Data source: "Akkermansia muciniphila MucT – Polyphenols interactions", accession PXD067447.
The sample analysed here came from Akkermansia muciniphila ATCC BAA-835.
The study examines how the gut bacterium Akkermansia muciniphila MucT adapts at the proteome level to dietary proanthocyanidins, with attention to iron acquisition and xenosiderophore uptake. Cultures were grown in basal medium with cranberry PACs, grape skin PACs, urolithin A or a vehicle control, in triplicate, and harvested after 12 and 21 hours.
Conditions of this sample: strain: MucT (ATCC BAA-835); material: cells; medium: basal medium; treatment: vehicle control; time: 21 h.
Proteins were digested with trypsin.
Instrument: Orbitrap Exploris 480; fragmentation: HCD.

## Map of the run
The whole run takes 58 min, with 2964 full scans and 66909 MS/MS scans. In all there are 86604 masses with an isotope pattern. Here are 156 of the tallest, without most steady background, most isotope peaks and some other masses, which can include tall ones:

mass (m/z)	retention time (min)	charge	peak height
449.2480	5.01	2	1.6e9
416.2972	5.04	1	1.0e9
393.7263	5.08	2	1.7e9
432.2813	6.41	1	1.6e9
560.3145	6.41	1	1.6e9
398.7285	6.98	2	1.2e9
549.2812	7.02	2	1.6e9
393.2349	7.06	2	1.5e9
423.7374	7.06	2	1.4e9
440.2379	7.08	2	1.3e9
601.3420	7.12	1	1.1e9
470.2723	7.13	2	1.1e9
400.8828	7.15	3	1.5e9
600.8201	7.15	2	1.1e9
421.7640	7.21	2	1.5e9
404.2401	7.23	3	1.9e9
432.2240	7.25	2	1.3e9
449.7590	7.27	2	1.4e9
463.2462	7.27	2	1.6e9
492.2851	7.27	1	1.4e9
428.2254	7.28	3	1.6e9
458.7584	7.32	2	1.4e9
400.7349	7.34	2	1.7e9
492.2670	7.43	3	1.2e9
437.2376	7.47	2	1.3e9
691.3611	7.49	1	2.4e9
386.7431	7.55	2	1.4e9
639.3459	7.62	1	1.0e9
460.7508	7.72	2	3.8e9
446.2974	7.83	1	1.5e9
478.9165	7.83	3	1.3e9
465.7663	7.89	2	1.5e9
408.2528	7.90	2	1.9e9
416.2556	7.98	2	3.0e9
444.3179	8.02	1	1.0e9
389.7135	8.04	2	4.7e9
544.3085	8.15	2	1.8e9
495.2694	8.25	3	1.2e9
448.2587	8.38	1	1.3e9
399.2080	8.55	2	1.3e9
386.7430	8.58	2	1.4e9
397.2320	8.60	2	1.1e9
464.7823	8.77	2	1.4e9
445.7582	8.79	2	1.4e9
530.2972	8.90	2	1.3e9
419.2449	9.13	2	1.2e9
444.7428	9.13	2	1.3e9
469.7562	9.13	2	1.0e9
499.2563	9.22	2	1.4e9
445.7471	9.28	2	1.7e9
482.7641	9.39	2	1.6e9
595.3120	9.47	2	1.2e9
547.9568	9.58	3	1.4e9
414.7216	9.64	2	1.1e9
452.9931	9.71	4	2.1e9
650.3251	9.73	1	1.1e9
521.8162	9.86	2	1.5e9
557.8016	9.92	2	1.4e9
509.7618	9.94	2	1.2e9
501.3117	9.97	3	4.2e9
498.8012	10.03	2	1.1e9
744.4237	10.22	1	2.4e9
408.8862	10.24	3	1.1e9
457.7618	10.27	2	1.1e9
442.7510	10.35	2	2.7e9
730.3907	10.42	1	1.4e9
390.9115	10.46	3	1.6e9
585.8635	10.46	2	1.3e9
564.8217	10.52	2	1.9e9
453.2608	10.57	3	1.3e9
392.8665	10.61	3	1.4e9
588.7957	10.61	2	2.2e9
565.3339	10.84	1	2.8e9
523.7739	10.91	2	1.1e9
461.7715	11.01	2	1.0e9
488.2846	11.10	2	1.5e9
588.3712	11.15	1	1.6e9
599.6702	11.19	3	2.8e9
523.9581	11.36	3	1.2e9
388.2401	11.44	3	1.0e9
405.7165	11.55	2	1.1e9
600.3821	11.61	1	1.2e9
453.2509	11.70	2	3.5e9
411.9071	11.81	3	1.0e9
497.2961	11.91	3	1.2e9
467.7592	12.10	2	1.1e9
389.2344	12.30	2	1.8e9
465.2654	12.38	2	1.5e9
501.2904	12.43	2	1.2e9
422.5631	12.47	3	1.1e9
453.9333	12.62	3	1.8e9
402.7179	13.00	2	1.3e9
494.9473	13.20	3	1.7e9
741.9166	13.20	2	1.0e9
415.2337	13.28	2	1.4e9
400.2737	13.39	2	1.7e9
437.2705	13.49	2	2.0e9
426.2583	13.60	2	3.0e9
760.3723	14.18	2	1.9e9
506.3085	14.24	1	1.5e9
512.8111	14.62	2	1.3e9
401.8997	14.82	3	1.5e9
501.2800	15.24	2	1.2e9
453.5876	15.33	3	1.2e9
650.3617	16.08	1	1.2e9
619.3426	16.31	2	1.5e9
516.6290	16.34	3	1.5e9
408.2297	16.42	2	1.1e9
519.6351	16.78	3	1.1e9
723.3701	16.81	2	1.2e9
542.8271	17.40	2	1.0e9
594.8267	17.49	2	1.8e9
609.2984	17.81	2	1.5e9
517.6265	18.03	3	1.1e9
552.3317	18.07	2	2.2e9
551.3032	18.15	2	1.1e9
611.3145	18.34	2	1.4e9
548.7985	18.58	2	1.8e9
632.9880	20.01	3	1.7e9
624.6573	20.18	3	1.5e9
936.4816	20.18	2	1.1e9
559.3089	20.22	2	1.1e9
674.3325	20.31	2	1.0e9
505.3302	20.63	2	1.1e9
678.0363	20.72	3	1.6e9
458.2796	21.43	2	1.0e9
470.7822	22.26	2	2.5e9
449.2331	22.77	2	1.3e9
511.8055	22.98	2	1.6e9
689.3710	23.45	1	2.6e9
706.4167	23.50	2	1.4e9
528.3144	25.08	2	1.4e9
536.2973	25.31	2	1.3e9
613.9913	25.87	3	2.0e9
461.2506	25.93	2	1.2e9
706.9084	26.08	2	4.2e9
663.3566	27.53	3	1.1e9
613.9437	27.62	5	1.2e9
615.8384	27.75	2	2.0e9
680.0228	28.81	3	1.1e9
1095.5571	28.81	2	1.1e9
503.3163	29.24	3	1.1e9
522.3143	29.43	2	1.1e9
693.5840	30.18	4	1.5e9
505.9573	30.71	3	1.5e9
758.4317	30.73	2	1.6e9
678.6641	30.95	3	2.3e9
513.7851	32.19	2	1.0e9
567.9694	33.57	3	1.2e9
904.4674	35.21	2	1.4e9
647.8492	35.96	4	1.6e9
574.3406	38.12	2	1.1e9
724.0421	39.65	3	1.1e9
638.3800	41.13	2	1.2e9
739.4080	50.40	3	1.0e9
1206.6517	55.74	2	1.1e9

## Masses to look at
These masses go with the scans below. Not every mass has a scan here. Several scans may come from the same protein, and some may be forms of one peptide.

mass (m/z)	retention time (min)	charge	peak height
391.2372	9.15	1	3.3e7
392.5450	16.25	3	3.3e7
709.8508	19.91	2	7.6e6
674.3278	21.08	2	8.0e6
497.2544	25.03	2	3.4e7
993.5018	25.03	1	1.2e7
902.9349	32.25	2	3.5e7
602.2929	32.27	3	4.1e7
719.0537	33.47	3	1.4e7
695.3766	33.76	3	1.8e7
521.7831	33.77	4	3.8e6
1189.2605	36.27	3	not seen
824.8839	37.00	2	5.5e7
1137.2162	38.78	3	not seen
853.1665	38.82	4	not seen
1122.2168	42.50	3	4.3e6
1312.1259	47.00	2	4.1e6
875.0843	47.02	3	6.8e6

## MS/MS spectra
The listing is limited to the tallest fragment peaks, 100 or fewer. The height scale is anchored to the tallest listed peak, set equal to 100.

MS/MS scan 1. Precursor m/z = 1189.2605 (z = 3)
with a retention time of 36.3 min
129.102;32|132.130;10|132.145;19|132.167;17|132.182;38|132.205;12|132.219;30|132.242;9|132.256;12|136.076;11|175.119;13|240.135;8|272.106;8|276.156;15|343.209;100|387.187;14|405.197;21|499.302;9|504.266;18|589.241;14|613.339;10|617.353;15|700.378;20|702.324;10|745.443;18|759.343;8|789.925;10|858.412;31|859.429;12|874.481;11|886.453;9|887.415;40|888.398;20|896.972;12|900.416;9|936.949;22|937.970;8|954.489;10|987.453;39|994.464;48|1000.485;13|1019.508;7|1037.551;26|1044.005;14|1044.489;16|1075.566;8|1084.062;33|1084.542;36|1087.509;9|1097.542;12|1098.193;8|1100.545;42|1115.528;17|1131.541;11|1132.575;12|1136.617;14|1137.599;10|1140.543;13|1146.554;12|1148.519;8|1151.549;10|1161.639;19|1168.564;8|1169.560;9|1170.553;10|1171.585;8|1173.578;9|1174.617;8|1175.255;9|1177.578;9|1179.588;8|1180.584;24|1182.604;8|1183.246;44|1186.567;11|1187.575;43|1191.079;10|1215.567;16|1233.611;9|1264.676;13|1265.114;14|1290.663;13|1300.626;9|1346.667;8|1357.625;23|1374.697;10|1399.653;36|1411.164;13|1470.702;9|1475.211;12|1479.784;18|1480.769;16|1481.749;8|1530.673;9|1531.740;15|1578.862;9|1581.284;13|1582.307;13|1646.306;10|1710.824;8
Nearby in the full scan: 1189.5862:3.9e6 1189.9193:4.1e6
Ion assignments: 276.156 = y2 +EK; 405.197 = y3 +E; 504.266 = y4 +V; 617.353 = y5 +L; 745.443 = y6 +K; 874.481 = y7 +E; 1037.551 = y8 +Y; 1136.617 = y9 +V; 1264.676 = y10 +Q; 1479.784 = y12 +SQ; 1578.862 = y13 +V; 789.925 = y13++; 896.972 = y15++ +VD; 954.489 = y16++ +D; 1084.062 = y18++ +MK; 1233.611 = y21++ +SPD; 589.241 = b5; 702.324 = b6 +L; 759.343 = b7 +G; 858.412 = b8 +V; 987.453 = b9 +E; 1100.545 = b10 +I; 1187.575 = b11 +S; 1399.653 = b13 +PD; 1530.673 = b14 +M; 887.415 = b16++ +KD; 936.949 = b17++ +V; 994.464 = b18++ +D; 1044.005 = b19++ +V; 1087.509 = b20++ +S; 1151.549 = b21++ +Q; 1215.567 = b22++ +Q; 1265.114 = b23++ +V; 1411.164 = b25++ +YE; 1475.211 = b26++ +K; 1531.740 = b27++ +L; 1581.284 = b28++ +V; 129.102 = y1-H2O; 387.187 = y3-H2O; 1132.575 = y19-H2O++; 1480.769 = y26-NH3++; 1169.560 = b11-H2O; 1170.553 = b11-NH3; 1183.246 = precursor-H2O+++; 136.076 = immonium Y
Proposed peptides:
* ARCEELGVEISPDMKDVDVSQQVYEKLVEEK, probability 90%
Protein: Lysine--tRNA ligase (lysS, B2UQ97)

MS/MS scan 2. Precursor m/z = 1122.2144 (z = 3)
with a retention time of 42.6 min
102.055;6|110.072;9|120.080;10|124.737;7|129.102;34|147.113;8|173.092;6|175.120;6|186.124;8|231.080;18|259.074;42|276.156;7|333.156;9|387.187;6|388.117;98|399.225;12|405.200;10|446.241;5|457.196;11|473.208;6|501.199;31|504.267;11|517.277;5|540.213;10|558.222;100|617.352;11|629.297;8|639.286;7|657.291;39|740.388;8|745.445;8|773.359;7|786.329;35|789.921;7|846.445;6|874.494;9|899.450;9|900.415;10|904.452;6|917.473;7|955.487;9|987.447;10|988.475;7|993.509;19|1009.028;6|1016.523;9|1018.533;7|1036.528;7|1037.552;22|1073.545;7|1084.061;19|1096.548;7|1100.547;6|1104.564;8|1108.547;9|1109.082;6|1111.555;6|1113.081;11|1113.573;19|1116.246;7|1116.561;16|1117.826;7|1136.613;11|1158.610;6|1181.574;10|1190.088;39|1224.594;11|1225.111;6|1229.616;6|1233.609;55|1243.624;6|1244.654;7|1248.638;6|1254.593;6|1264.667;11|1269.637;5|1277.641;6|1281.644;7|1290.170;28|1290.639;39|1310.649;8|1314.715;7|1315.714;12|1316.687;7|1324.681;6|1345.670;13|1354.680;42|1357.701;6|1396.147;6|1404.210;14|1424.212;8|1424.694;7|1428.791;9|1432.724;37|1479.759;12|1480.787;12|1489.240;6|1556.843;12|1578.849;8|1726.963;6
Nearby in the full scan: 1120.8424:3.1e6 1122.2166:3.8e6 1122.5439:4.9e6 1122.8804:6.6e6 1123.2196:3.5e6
Relative to scan 1, the neutral mass is about 201.14 Da lighter. Recurring here: that scan's y8, y9, y10, y12, y13, y13++, y18++ and y21++. Shifted by that mass: that scan's b6 to 501.199 (b4 here), b9 to 786.329 (b7 here).
Ion assignments: 147.113 = y1 +K; 276.156 = y2 +E; 405.200 = y3 +E; 504.267 = y4 +V; 617.352 = y5 +L; 745.445 = y6 +K; 874.494 = y7 +E; 1037.552 = y8 +Y; 1136.613 = y9 +V; 1264.667 = y10 +Q; 1479.759 = y12 +SQ; 740.388 = y12++; 1578.849 = y13 +V; 789.921 = y13++; 1018.533 = y17++; 1084.061 = y18++ +M; 1190.088 = y20++ +PD; 1233.609 = y21++ +S; 1290.170 = y22++ +I; 1354.680 = y23++ +E; 1404.210 = y24++ +V; 1432.724 = y25++ +G; 1489.240 = y26++ +L; 259.074 = b2 +[+26.0157]-CE; 388.117 = b3 +E; 501.199 = b4 +L; 558.222 = b5 +G; 657.291 = b6 +V; 786.329 = b7 +E; 129.102 = y1-H2O; 387.187 = y3-H2O; 1181.574 = y20-NH3++; 1224.594 = y21-H2O++; 1225.111 = y21-NH3++; 1281.644 = y22-NH3++; 1345.670 = y23-H2O++; 1424.212 = y25-NH3++; 540.213 = b5-H2O; 639.286 = b6-H2O; 231.080 = a2; 473.208 = a4; 629.297 = a6; 399.225 = int ELGV; 102.055 = immonium E
Proposed peptides:
* [+26.0157]-CEELGVEISPDMKDVDVSQQVYEKLVEEK, probability 90%
Protein: Lysine--tRNA ligase (lysS, B2UQ97)

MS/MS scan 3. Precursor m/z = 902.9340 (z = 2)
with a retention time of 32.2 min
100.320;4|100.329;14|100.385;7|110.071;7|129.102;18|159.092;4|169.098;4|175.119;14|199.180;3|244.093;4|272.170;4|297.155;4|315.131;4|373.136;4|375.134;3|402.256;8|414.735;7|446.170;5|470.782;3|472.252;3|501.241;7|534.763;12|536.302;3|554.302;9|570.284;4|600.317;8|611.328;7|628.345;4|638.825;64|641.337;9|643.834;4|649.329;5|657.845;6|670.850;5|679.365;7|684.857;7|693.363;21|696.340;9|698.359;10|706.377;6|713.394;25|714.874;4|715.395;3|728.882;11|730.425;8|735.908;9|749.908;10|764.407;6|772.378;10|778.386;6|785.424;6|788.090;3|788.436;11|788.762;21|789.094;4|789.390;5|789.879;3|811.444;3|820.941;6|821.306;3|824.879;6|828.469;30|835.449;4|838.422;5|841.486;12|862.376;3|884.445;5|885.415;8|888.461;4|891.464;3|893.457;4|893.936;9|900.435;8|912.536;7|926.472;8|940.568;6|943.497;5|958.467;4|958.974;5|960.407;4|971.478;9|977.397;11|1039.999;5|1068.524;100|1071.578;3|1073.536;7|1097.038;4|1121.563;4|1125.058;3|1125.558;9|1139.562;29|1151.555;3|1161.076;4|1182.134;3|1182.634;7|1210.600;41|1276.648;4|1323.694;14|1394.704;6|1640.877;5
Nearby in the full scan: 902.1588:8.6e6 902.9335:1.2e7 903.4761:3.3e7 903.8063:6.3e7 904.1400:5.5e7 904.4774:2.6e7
Ion assignments: 175.119 = y1 +R; 402.256 = y3 +AR; 628.345 = y5 +PE; 715.395 = y6 +S; 828.469 = y7 +I; 943.497 = y8 +D; 472.252 = y8++; 1276.648 = y10 +WF; 638.825 = y10++; 696.340 = y11++ +D; 824.879 = y14++ +AGE; 862.376 = b8; 977.397 = b9 +D; 611.328 = y5-NH3; 698.359 = y6-NH3; 811.444 = y7-NH3; 926.472 = y8-NH3; 1073.536 = y9-NH3; 129.102 = a2; 893.936 = precursor-H2O++; 373.136 = int AGED; 159.092 = immonium W
Proposed peptides:
* GVAGEDWFDISPEARR, probability 99%
Protein: Lysine--tRNA ligase (lysS, B2UQ97)
Likely also present: AGRTDVLKVMNEAIAAPAQMSPNAPR [z=3] - 272.170 = y2; 501.241 = b5; 554.302 = y5; 641.337 = y6; 713.394 = b7; 772.378 = y7; 841.486 = b8; 900.435 = y8; 971.478 = y9; 1068.524 = y10; 1139.562 = y11; 1210.600 = y12; 1640.877 = b16

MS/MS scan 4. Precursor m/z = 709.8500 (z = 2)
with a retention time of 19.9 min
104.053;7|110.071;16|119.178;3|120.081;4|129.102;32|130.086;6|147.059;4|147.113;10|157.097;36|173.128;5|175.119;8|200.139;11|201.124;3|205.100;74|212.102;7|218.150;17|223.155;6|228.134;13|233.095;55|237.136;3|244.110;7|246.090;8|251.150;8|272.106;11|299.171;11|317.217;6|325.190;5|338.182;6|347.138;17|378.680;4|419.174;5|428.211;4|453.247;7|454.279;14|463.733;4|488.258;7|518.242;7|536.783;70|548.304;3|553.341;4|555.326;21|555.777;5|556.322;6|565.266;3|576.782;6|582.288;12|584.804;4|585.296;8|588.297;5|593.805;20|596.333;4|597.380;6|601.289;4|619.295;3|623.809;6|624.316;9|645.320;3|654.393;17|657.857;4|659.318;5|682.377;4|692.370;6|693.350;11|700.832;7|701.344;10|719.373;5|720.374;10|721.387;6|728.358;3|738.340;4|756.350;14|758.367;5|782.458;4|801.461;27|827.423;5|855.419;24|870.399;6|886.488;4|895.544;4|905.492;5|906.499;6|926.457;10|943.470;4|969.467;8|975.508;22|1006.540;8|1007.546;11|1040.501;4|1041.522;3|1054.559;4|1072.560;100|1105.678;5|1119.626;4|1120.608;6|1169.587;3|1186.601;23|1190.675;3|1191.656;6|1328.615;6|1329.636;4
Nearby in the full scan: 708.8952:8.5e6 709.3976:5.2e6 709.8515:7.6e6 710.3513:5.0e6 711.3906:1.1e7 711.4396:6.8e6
Ion assignments: 147.113 = y1 +K; 218.150 = y2 +A; 317.217 = y3 +V; 454.279 = y4 +H; 555.326 = y5 +T; 654.393 = y6 +V; 801.461 = y7 +F; 975.508 = y8 +C[+71.0371]; 488.258 = y8++; 1072.560 = y9 +P; 536.783 = y9++; 1186.601 = y10 +N; 593.805 = y10++; 233.095 = b2 +TM; 347.138 = b3 +N; 129.102 = y1-H2O; 130.086 = y1-NH3; 200.139 = y2-H2O; 201.124 = y2-NH3; 1169.587 = y10-NH3; 584.804 = y10-H2O++; 585.296 = y10-NH3++; 205.100 = a2; 212.102 = int NP; 237.136 = int HV; 244.110 = int PC[+71.0371]-CO; 246.090 = int MN; 272.106 = int PC[+71.0371]; 338.182 = int VTH; 419.174 = int PC[+71.0371]F; 518.242 = int PC[+71.0371]FV; 619.295 = int PC[+71.0371]FVT; 756.350 = int PC[+71.0371]FVTH; 104.053 = immonium M; 110.071 = immonium H; 120.081 = immonium F
Proposed peptides:
* TMNPC[+71.0371]FVTHVAK, probability 90%
Protein: Lysine--tRNA ligase (lysS, B2UQ97)

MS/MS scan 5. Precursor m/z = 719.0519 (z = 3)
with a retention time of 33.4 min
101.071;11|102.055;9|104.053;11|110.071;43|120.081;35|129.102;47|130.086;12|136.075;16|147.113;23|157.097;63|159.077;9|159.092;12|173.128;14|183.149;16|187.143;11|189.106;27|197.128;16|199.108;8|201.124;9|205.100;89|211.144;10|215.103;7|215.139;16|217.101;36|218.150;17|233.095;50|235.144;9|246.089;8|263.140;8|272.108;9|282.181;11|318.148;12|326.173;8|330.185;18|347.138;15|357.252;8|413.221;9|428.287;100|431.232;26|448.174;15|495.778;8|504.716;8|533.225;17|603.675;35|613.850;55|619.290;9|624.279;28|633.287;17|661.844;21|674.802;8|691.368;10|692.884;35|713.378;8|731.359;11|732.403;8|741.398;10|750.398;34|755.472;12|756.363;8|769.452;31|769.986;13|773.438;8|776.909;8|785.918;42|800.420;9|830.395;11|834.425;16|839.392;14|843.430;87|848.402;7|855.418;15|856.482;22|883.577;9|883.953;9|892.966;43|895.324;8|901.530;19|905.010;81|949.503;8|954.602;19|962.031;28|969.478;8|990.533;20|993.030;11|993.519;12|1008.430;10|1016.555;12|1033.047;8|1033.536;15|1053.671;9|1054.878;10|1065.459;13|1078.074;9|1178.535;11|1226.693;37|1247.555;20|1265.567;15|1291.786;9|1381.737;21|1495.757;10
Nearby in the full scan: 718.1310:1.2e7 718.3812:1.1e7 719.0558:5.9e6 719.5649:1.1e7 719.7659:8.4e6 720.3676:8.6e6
Compared with scan 4, the neutral mass is about 736.45 Da heavier. The peaks in common include scan 4's b2, b3, y1 and y2. Shifted by that mass, divided by the ion's charge: scan 4's y3 to 1053.671 (y10 here), y5 to 1291.786 (y12 here), y8++ to 856.482 (y15++ here), y9++ to 905.010 (y16++ here), y10++ to 962.031 (y17++ here).
Ion assignments: 147.113 = y1 +K; 218.150 = y2 +A; 428.287 = y4 +PL; 755.472 = y7 +DLV; 954.602 = y9 +AK; 1053.671 = y10 +V; 1291.786 = y12 +TH; 769.452 = y14++ +FV; 856.482 = y15++ +C[+71.0371]; 905.010 = y16++ +P; 603.675 = y16+++; 962.031 = y17++ +N; 233.095 = b2 +TM; 347.138 = b3 +N; 129.102 = y1-H2O; 130.086 = y1-NH3; 201.124 = y2-NH3; 855.418 = b15-H2O++; 205.100 = a2; 713.378 = precursor-NH3+++; 1078.074 = precursor++; 282.181 = int PLA; 619.290 = int PC[+71.0371]FVT; 104.053 = immonium M; 110.071 = immonium H; 120.081 = immonium F
Proposed peptides:
* TMNPC[+71.0371]FVTHVAKDLVPLAK, probability 90%
Protein: Lysine--tRNA ligase (lysS, B2UQ97)

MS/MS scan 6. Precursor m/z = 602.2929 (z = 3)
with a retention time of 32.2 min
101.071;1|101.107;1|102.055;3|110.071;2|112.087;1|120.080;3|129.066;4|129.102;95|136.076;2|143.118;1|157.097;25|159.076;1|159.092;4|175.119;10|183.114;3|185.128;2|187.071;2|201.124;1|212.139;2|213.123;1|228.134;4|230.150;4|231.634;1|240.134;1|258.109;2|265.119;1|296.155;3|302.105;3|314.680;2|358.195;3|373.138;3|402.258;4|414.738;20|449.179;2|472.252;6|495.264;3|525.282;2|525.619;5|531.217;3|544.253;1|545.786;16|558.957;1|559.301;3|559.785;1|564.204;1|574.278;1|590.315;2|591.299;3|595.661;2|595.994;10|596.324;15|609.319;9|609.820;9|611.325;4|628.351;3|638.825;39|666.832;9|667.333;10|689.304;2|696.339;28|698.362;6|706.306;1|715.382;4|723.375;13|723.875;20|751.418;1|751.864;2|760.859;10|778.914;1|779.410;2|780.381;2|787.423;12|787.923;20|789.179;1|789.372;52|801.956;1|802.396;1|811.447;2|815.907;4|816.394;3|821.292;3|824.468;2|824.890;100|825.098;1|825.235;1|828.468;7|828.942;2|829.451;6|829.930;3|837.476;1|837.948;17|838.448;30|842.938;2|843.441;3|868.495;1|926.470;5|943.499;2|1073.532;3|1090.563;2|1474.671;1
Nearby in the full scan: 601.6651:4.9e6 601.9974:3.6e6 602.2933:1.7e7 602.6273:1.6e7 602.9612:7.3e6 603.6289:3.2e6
The same neutral mass as scan 3, in a different charge state and at about the same time. The peaks in common include scan 3's y5, y6, y7, y8, y8++, y10++, y11++ and y14++.
Ion assignments: 175.119 = y1 +R; 402.258 = y3 +AR; 628.351 = y5 +PE; 314.680 = y5++; 715.382 = y6 +S; 358.195 = y6++; 828.468 = y7 +I; 414.738 = y7++; 943.499 = y8 +D; 472.252 = y8++; 1090.563 = y9 +F; 545.786 = y9++; 638.825 = y10++ +W; 696.339 = y11++ +D; 760.859 = y12++ +E; 789.372 = y13++ +G; 824.890 = y14++ +A; 157.097 = b2 +GV; 228.134 = b3 +A; 611.325 = y5-NH3; 698.362 = y6-NH3; 811.447 = y7-NH3; 926.470 = y8-NH3; 1073.532 = y9-NH3; 129.102 = a2; 101.071 = int AG-CO; 129.066 = int AG; 159.076 = int GE-CO; 183.114 = int IS-H2O; 187.071 = int GE; 201.124 = int IS; 258.109 = int AGE; 373.138 = int AGED; 449.179 = int DWF; 102.055 = immonium E; 112.087 = immonium R-NH3; 120.080 = immonium F; 159.092 = immonium W
Proposed peptides:
* GVAGEDWFDISPEARR, probability 99%
Protein: Lysine--tRNA ligase (lysS, B2UQ97)

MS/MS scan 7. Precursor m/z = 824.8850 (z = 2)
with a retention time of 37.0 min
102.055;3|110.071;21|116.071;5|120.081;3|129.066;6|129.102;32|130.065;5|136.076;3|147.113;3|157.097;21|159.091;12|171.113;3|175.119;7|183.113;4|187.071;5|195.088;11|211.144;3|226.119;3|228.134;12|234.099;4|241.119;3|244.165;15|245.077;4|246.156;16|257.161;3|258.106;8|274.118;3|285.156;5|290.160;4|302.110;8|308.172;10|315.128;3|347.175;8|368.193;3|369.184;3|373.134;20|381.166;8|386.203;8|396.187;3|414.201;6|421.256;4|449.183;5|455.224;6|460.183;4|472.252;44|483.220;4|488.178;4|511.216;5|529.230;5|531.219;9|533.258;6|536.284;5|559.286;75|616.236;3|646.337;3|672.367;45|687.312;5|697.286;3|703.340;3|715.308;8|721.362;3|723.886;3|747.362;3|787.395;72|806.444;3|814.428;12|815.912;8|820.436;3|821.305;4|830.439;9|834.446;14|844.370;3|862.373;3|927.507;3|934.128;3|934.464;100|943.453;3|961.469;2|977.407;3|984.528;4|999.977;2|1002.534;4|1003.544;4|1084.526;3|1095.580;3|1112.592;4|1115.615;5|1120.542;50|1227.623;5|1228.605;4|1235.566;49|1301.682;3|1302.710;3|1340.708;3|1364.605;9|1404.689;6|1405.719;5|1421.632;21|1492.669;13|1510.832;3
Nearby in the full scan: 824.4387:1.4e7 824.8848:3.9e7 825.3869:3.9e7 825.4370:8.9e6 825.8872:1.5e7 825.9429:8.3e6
Relative to scan 3, the neutral mass is about 156.10 Da lighter. Shared peaks include that scan's b8, b9 and y1. Moved by the same mass: scan 3's y3 to 246.156 (y2 here), y5 to 472.252 (y4 here), y6 to 559.286 (y5 here), y7 to 672.367 (y6 here), y8 to 787.395 (y7 here).
Ion assignments: 175.119 = y1 +R; 246.156 = y2 +A; 472.252 = y4 +PE; 559.286 = y5 +S; 672.367 = y6 +I; 787.395 = y7 +D; 934.464 = y8 +F; 1120.542 = y9 +W; 1235.566 = y10 +D; 1364.605 = y11 +E; 1421.632 = y12 +G; 1492.669 = y13 +A; 157.097 = b2 +GV; 228.134 = b3 +A; 285.156 = b4 +G; 414.201 = b5 +E; 529.230 = b6 +D; 715.308 = b7 +W; 862.373 = b8 +F; 977.407 = b9 +D; 455.224 = y4-NH3; 396.187 = b5-H2O; 511.216 = b6-H2O; 844.370 = b8-H2O; 129.102 = a2; 257.161 = a4; 386.203 = a5; 687.312 = a7; 129.066 = int AG; 171.113 = int VA; 187.071 = int GE; 245.077 = int ED; 258.106 = int AGE; 373.134 = int AGED; 449.183 = int DWF; 488.178 = int GEDW; 102.055 = immonium E; 120.081 = immonium F; 159.091 = immonium W
Proposed peptides:
* GVAGEDWFDISPEAR, probability 99%
Protein: Lysine--tRNA ligase (lysS, B2UQ97)
Likely also present: HGLIDQGLPALWCPK [z=2] - 147.113 = y1; 195.088 = b2; 244.165 = y2; 308.172 = b3; 347.175 = y3; 421.256 = b4; 536.284 = b5; 646.337 = y5; 721.362 = b7; 814.428 = y7; 834.446 = b8; 927.507 = y8; 984.528 = y9; 1002.534 = b10; 1112.592 = y10; 1115.615 = b11; 1227.623 = y11; 1340.708 = y12

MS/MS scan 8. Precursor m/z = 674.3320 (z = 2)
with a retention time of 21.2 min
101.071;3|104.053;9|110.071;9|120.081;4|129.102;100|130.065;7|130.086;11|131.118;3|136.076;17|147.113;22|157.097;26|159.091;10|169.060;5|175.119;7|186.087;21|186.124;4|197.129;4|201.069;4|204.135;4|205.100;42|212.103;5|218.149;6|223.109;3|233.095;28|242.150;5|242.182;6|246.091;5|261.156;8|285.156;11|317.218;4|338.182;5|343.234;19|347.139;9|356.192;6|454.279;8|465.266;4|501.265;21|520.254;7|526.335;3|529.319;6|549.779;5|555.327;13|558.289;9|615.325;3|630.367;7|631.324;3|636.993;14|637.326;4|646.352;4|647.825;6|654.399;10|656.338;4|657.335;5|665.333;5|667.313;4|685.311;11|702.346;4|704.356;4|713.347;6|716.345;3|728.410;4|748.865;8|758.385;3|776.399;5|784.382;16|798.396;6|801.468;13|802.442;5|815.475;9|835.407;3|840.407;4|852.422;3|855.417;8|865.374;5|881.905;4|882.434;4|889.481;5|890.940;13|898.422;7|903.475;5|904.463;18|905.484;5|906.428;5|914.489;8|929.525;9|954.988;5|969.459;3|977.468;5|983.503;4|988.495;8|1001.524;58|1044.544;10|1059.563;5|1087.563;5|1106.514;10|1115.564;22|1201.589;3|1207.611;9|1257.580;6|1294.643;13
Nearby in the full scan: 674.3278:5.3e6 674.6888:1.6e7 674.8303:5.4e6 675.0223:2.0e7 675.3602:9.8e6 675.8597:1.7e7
Relative to scan 4, the neutral mass is about 71.04 Da lighter. The peaks in common include scan 4's b3, y1, y2, y3, y4, y5, y6 and y7. Moved by the same mass, divided by the ion's charge: scan 4's y8 to 904.463, y9 to 1001.524, y9++ to 501.265, y10 to 1115.564, y10++ to 558.289.
Ion assignments: 147.113 = y1 +K; 218.149 = y2 +A; 317.218 = y3 +V; 454.279 = y4 +H; 555.327 = y5 +T; 654.399 = y6 +V; 801.468 = y7 +F; 904.463 = y8 +C; 1001.524 = y9 +P; 501.265 = y9++; 1115.564 = y10 +N; 558.289 = y10++; 233.095 = b2 +TM; 347.139 = b3 +N; 129.102 = y1-H2O; 130.086 = y1-NH3; 983.503 = y9-H2O; 549.779 = y10-NH3++; 205.100 = a2; 665.333 = precursor-H2O++; 338.182 = int VTH; 685.311 = int PCFVTH; 104.053 = immonium M; 110.071 = immonium H; 120.081 = immonium F
Proposed peptides:
* TMNPCFVTHVAK, probability 99%
Protein: Lysine--tRNA ligase (lysS, B2UQ97)
Likely also present: IKGQVAMSYDNGKTWPVK [z=3] - 343.234 = y3; 526.335 = b5; 728.410 = b7; 815.475 = y7; 929.525 = y8; 1044.544 = y9; 1207.611 = y10; 1294.643 = y11

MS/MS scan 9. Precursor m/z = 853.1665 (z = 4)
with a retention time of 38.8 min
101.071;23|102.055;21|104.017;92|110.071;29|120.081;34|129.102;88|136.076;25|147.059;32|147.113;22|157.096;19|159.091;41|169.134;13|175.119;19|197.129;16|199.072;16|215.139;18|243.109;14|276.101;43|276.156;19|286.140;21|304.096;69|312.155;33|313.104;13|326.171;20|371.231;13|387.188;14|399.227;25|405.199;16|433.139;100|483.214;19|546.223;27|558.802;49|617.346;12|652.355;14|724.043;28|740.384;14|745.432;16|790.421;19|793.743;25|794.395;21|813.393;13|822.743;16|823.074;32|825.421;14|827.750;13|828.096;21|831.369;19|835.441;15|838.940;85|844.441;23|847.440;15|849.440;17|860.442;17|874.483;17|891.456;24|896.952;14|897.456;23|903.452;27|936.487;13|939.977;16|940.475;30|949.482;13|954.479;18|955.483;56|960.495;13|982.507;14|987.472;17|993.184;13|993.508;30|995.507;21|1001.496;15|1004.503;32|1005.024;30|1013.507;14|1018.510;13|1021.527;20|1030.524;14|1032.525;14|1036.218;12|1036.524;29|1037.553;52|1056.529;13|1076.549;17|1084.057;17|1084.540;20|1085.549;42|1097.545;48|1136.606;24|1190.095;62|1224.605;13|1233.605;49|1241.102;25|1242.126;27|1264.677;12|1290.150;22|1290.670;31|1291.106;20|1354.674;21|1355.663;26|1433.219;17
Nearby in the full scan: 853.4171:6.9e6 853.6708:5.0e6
Compared with scan 2, this peptide measures about 45.02 Da heavier. Recurring here: scan 2's y9, y10, y12++, y18++, y20++, y21++, y22++ and y23++. Shifted by that mass: scan 2's b2 to 304.096, b3 to 433.139, b4 to 546.223.
Ion assignments: 147.113 = y1 +K; 276.156 = y2 +E; 405.199 = y3 +E; 617.346 = y5 +LV; 874.483 = y7 +EK; 1037.553 = y8 +Y; 1136.606 = y9 +V; 1264.677 = y10 +Q; 740.384 = y12++ +SQ; 847.440 = y14++ +DV; 954.479 = y16++ +DV; 1084.057 = y18++ +MK; 1190.095 = y20++ +PD; 793.743 = y20+++; 1233.605 = y21++ +S; 822.743 = y21+++; 1290.150 = y22++ +I; 860.442 = y22+++; 1354.674 = y23++ +E; 903.452 = y23+++; 936.487 = y24+++ +V; 955.483 = y25+++ +G; 993.184 = y26+++ +L; 304.096 = b2 +C[+71.0371]E; 433.139 = b3 +E; 546.223 = b4 +L; 831.369 = b7 +GVE; 129.102 = y1-H2O; 387.188 = y3-H2O; 1224.605 = y21-H2O++; 147.059 = a1; 276.101 = a2; 286.140 = int GVE; 371.231 = int EKL; 399.227 = int ELGV; 101.071 = immonium Q; 102.055 = immonium E; 136.076 = immonium Y; 823.074 = y21+++ isotope
Proposed peptides:
* C[+71.0371]EELGVEISPDMKDVDVSQQVYEKLVEEK, probability 75%
Protein: Lysine--tRNA ligase (lysS, B2UQ97), if the peptide is right

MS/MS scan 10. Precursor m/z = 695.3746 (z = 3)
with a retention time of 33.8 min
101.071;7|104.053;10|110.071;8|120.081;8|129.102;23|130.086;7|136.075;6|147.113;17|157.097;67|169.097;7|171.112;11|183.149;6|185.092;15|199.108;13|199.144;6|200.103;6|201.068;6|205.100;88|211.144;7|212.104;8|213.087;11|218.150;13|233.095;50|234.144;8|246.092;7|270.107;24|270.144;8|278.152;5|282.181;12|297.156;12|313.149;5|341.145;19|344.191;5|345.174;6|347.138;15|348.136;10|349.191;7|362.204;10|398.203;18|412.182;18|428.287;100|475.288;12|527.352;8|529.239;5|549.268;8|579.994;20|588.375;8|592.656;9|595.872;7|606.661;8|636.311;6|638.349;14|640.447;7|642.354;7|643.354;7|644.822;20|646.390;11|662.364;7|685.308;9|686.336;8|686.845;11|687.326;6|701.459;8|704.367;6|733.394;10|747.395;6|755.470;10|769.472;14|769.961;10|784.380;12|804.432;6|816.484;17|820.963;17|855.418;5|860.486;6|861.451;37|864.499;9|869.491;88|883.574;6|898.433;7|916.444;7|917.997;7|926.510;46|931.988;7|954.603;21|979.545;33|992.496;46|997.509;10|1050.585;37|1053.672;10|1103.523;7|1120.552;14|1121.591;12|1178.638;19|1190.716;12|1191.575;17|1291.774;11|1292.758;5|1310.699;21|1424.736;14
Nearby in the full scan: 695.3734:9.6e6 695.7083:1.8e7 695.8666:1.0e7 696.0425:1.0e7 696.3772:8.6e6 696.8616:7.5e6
Against scan 5, the neutral mass is about 71.03 Da lighter. Shared peaks include scan 5's b3, y1, y2, y4, y7, y9, y10 and y12. Shifted by that mass, divided by the ion's charge: scan 5's y15++ to 820.963, y16++ to 869.491, y16+++ to 579.994, y17++ to 926.510.
Ion assignments: 147.113 = y1 +K; 218.150 = y2 +A; 428.287 = y4 +PL; 527.352 = y5 +V; 640.447 = y6 +L; 755.470 = y7 +D; 954.603 = y9 +AK; 1053.672 = y10 +V; 1190.716 = y11 +H; 595.872 = y11++; 1291.774 = y12 +T; 646.390 = y12++; 820.963 = y15++ +CFV; 869.491 = y16++ +P; 579.994 = y16+++; 926.510 = y17++ +N; 233.095 = b2 +TM; 347.138 = b3 +N; 129.102 = y1-H2O; 130.086 = y1-NH3; 860.486 = y16-H2O++; 917.997 = y17-NH3++; 205.100 = a2; 282.181 = int PLA; 348.136 = int PCF; 104.053 = immonium M; 110.071 = immonium H; 120.081 = immonium F
Proposed peptides:
* TMNPCFVTHVAKDLVPLAK, probability 99%
Protein: Lysine--tRNA ligase (lysS, B2UQ97)
Likely also present: TPAQMGAALAEAMK [z=2] - 199.108 = b2; 270.144 = b3; 278.152 = y2; 349.191 = y3; 398.203 = b4; 549.268 = y5; 733.394 = y7; 804.432 = y8; 861.451 = y9; 992.496 = y10; 1120.552 = y11

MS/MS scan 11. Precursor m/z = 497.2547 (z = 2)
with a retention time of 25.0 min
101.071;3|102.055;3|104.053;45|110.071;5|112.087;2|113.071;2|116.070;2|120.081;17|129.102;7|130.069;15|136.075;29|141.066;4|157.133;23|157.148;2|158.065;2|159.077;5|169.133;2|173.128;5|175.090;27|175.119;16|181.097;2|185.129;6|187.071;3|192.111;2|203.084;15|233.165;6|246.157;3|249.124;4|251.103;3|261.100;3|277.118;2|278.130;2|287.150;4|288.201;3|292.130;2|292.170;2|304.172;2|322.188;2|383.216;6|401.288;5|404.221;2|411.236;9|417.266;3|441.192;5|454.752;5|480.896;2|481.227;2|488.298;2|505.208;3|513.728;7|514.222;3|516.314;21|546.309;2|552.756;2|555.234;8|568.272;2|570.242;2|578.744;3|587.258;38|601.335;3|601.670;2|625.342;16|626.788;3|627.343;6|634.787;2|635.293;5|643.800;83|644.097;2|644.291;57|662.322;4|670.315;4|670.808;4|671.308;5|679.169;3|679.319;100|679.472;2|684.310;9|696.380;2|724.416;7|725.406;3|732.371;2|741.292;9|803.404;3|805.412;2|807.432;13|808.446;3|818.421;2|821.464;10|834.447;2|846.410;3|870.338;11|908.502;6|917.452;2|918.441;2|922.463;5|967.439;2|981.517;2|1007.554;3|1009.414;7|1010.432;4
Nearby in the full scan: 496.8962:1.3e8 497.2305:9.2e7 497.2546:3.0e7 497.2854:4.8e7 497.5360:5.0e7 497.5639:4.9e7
Ion assignments: 175.119 = y1 +R; 288.201 = y2 +I; 401.288 = y3 +L; 516.314 = y4 +D; 807.432 = y6 +YQ; 404.221 = y6++; 922.463 = y7 +D; 187.071 = b2 +AD; 627.343 = y5-NH3; 159.077 = a2; 101.071 = immonium Q; 112.087 = immonium R-NH3; 136.075 = immonium Y
Proposed peptides:
* ADYQDLIR, probability 90%
Protein: Lysine--tRNA ligase (lysS, B2UQ97)

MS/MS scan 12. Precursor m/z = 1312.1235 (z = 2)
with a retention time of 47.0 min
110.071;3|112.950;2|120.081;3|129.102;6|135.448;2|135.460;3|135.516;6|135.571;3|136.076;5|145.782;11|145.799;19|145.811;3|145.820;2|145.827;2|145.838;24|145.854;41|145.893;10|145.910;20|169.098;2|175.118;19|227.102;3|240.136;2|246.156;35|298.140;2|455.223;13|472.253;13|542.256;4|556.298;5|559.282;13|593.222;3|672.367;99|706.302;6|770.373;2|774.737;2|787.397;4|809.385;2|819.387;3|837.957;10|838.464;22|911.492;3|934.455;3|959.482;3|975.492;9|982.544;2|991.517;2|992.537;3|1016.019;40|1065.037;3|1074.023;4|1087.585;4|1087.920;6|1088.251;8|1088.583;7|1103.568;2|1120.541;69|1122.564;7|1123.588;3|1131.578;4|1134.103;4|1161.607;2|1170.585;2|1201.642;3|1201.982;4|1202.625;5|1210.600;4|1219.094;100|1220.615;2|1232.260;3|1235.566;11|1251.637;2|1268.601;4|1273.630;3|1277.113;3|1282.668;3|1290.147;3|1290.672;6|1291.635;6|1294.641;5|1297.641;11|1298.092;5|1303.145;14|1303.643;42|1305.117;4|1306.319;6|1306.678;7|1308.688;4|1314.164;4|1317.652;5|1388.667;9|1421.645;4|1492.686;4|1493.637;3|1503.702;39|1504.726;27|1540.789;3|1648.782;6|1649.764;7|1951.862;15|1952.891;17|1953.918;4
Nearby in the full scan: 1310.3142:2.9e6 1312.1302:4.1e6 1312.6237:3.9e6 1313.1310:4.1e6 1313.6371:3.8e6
Relative to scan 7, this peptide measures about 974.48 Da heavier. Shared peaks include scan 7's y5, y6, y7, y8, y9, y10, y12 and y13. Moved by the same mass: scan 7's b2 to 1131.578 (b10 here), b3 to 1202.625 (b11 here), b5 to 1388.667 (b13 here), b6 to 1503.702 (b14 here), b9 to 1951.862 (b17 here).
Ion assignments: 175.118 = y1 +R; 246.156 = y2 +A; 472.253 = y4 +PE; 559.282 = y5 +S; 672.367 = y6 +I; 787.397 = y7 +D; 934.455 = y8 +F; 1120.541 = y9 +W; 1235.566 = y10 +D; 1421.645 = y12 +GE; 1492.686 = y13 +A; 1648.782 = y15 +GV; 959.482 = y17++ +IR; 1016.019 = y18++ +L; 1219.094 = y21++ +YQD; 593.222 = b5; 706.302 = b6 +L; 819.387 = b7 +I; 975.492 = b8 +R; 1131.578 = b10 +GV; 1202.625 = b11 +A; 1388.667 = b13 +GE; 1503.702 = b14 +D; 1951.862 = b17 +WFD; 455.223 = y4-NH3; 542.256 = y5-NH3; 770.373 = y7-NH3; 1065.037 = y19-NH3++; 1210.600 = y21-NH3++; 227.102 = int PE; 298.140 = int PEA; 120.081 = immonium F; 136.076 = immonium Y
Proposed peptides:
* ADYQDLIRGVAGEDWFDISPEAR, probability 99%
Protein: Lysine--tRNA ligase (lysS, B2UQ97)

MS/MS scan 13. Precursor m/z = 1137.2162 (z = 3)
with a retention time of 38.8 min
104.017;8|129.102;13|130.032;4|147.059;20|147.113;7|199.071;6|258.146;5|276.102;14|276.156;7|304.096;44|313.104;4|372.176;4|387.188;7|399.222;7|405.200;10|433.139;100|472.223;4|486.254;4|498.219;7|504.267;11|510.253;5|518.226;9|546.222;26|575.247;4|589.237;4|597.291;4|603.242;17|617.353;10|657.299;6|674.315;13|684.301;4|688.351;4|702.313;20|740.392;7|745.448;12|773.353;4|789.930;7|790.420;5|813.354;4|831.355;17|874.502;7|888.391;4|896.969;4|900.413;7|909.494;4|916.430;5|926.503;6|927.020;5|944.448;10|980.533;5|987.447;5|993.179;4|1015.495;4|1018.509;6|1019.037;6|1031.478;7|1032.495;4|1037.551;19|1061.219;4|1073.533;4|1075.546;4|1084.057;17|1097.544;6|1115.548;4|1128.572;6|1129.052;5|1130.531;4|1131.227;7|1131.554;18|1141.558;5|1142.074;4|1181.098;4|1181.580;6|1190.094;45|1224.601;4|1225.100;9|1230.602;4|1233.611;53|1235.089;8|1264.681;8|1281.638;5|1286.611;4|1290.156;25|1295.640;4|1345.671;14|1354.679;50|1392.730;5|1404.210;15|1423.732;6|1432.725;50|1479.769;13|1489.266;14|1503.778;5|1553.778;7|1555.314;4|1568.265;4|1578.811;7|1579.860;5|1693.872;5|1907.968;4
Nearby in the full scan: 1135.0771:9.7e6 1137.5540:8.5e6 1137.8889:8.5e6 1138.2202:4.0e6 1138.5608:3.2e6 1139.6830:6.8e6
Relative to scan 2, this peptide measures about 45.01 Da heavier. Shared peaks include scan 2's y18++, y20++, y21++, y22++, y23++, y24++, y25++ and y26++. Shifted by that mass: that scan's b5 to 603.242, b6 to 702.313.
Ion assignments: 147.113 = y1 +K; 276.156 = y2 +E; 405.200 = y3 +E; 504.267 = y4 +V; 617.353 = y5 +L; 745.448 = y6 +K; 874.502 = y7 +E; 1037.551 = y8 +Y; 1264.681 = y10 +QV; 1392.730 = y11 +Q; 1479.769 = y12 +S; 740.392 = y12++; 789.930 = y13++ +V; 1693.872 = y14 +D; 896.969 = y15++ +V; 1907.968 = y16 +D; 1084.057 = y18++ +MK; 1141.558 = y19++ +D; 1190.094 = y20++ +P; 1233.611 = y21++ +S; 1290.156 = y22++ +I; 1354.679 = y23++ +E; 1404.210 = y24++ +V; 1432.725 = y25++ +G; 1489.266 = y26++ +L; 993.179 = y26+++; 1553.778 = y27++ +E; 304.096 = b2 +C[+71.0371]E; 433.139 = b3 +E; 546.222 = b4 +L; 603.242 = b5 +G; 702.313 = b6 +V; 831.355 = b7 +E; 944.448 = b8 +I; 1031.478 = b9 +S; 129.102 = y1-H2O; 258.146 = y2-H2O; 387.188 = y3-H2O; 486.254 = y4-H2O; 688.351 = y11-NH3++; 1075.546 = y18-NH3++; 1181.098 = y20-H2O++; 1181.580 = y20-NH3++; 1224.601 = y21-H2O++; 1225.100 = y21-NH3++; 1281.638 = y22-NH3++; 1345.671 = y23-H2O++; 1423.732 = y25-H2O++; 684.301 = b6-H2O; 813.354 = b7-H2O; 147.059 = a1; 276.102 = a2; 518.226 = a4; 674.315 = a6; 1131.227 = precursor-H2O+++; 1131.554 = precursor-NH3+++; 372.176 = int EEL; 399.222 = int ELGV; 472.223 = int PDMK
Proposed peptides:
* C[+71.0371]EELGVEISPDMKDVDVSQQVYEKLVEEK, probability 70%
Protein: Lysine--tRNA ligase (lysS, B2UQ97), if the peptide is right

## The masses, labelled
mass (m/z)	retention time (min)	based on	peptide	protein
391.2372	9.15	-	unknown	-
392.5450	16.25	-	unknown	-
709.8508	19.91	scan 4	TMNPC[+71.0371]FVTHVAK	lysS
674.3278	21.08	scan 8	TMNPCFVTHVAK	lysS
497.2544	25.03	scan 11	ADYQDLIR	lysS
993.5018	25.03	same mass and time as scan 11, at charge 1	ADYQDLIR	lysS
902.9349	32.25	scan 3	GVAGEDWFDISPEARR	lysS
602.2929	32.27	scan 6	GVAGEDWFDISPEARR	lysS
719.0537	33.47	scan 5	TMNPC[+71.0371]FVTHVAKDLVPLAK	lysS
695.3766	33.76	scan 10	TMNPCFVTHVAKDLVPLAK	lysS
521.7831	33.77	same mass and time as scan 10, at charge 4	TMNPCFVTHVAKDLVPLAK	lysS
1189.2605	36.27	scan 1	ARCEELGVEISPDMKDVDVSQQVYEKLVEEK	lysS
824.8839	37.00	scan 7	GVAGEDWFDISPEAR	lysS
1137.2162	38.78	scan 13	C[+71.0371]EELGVEISPDMKDVDVSQQVYEKLVEEK (uncertain)	lysS, if the peptide is right
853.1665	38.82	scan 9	C[+71.0371]EELGVEISPDMKDVDVSQQVYEKLVEEK (uncertain)	lysS, if the peptide is right
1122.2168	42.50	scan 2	[+26.0157]-CEELGVEISPDMKDVDVSQQVYEKLVEEK	lysS
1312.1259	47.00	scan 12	ADYQDLIRGVAGEDWFDISPEAR	lysS
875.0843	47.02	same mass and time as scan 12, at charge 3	ADYQDLIRGVAGEDWFDISPEAR	lysS

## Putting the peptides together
- Scans 1, 2, 3, 4, 5, 6, 7, 8, 10, 11 and 12: 8 peptides of Lysine--tRNA ligase (lysS, B2UQ97). These scans cover residues 322-395 of its 493 residues. Scans 9 and 13 may belong here too.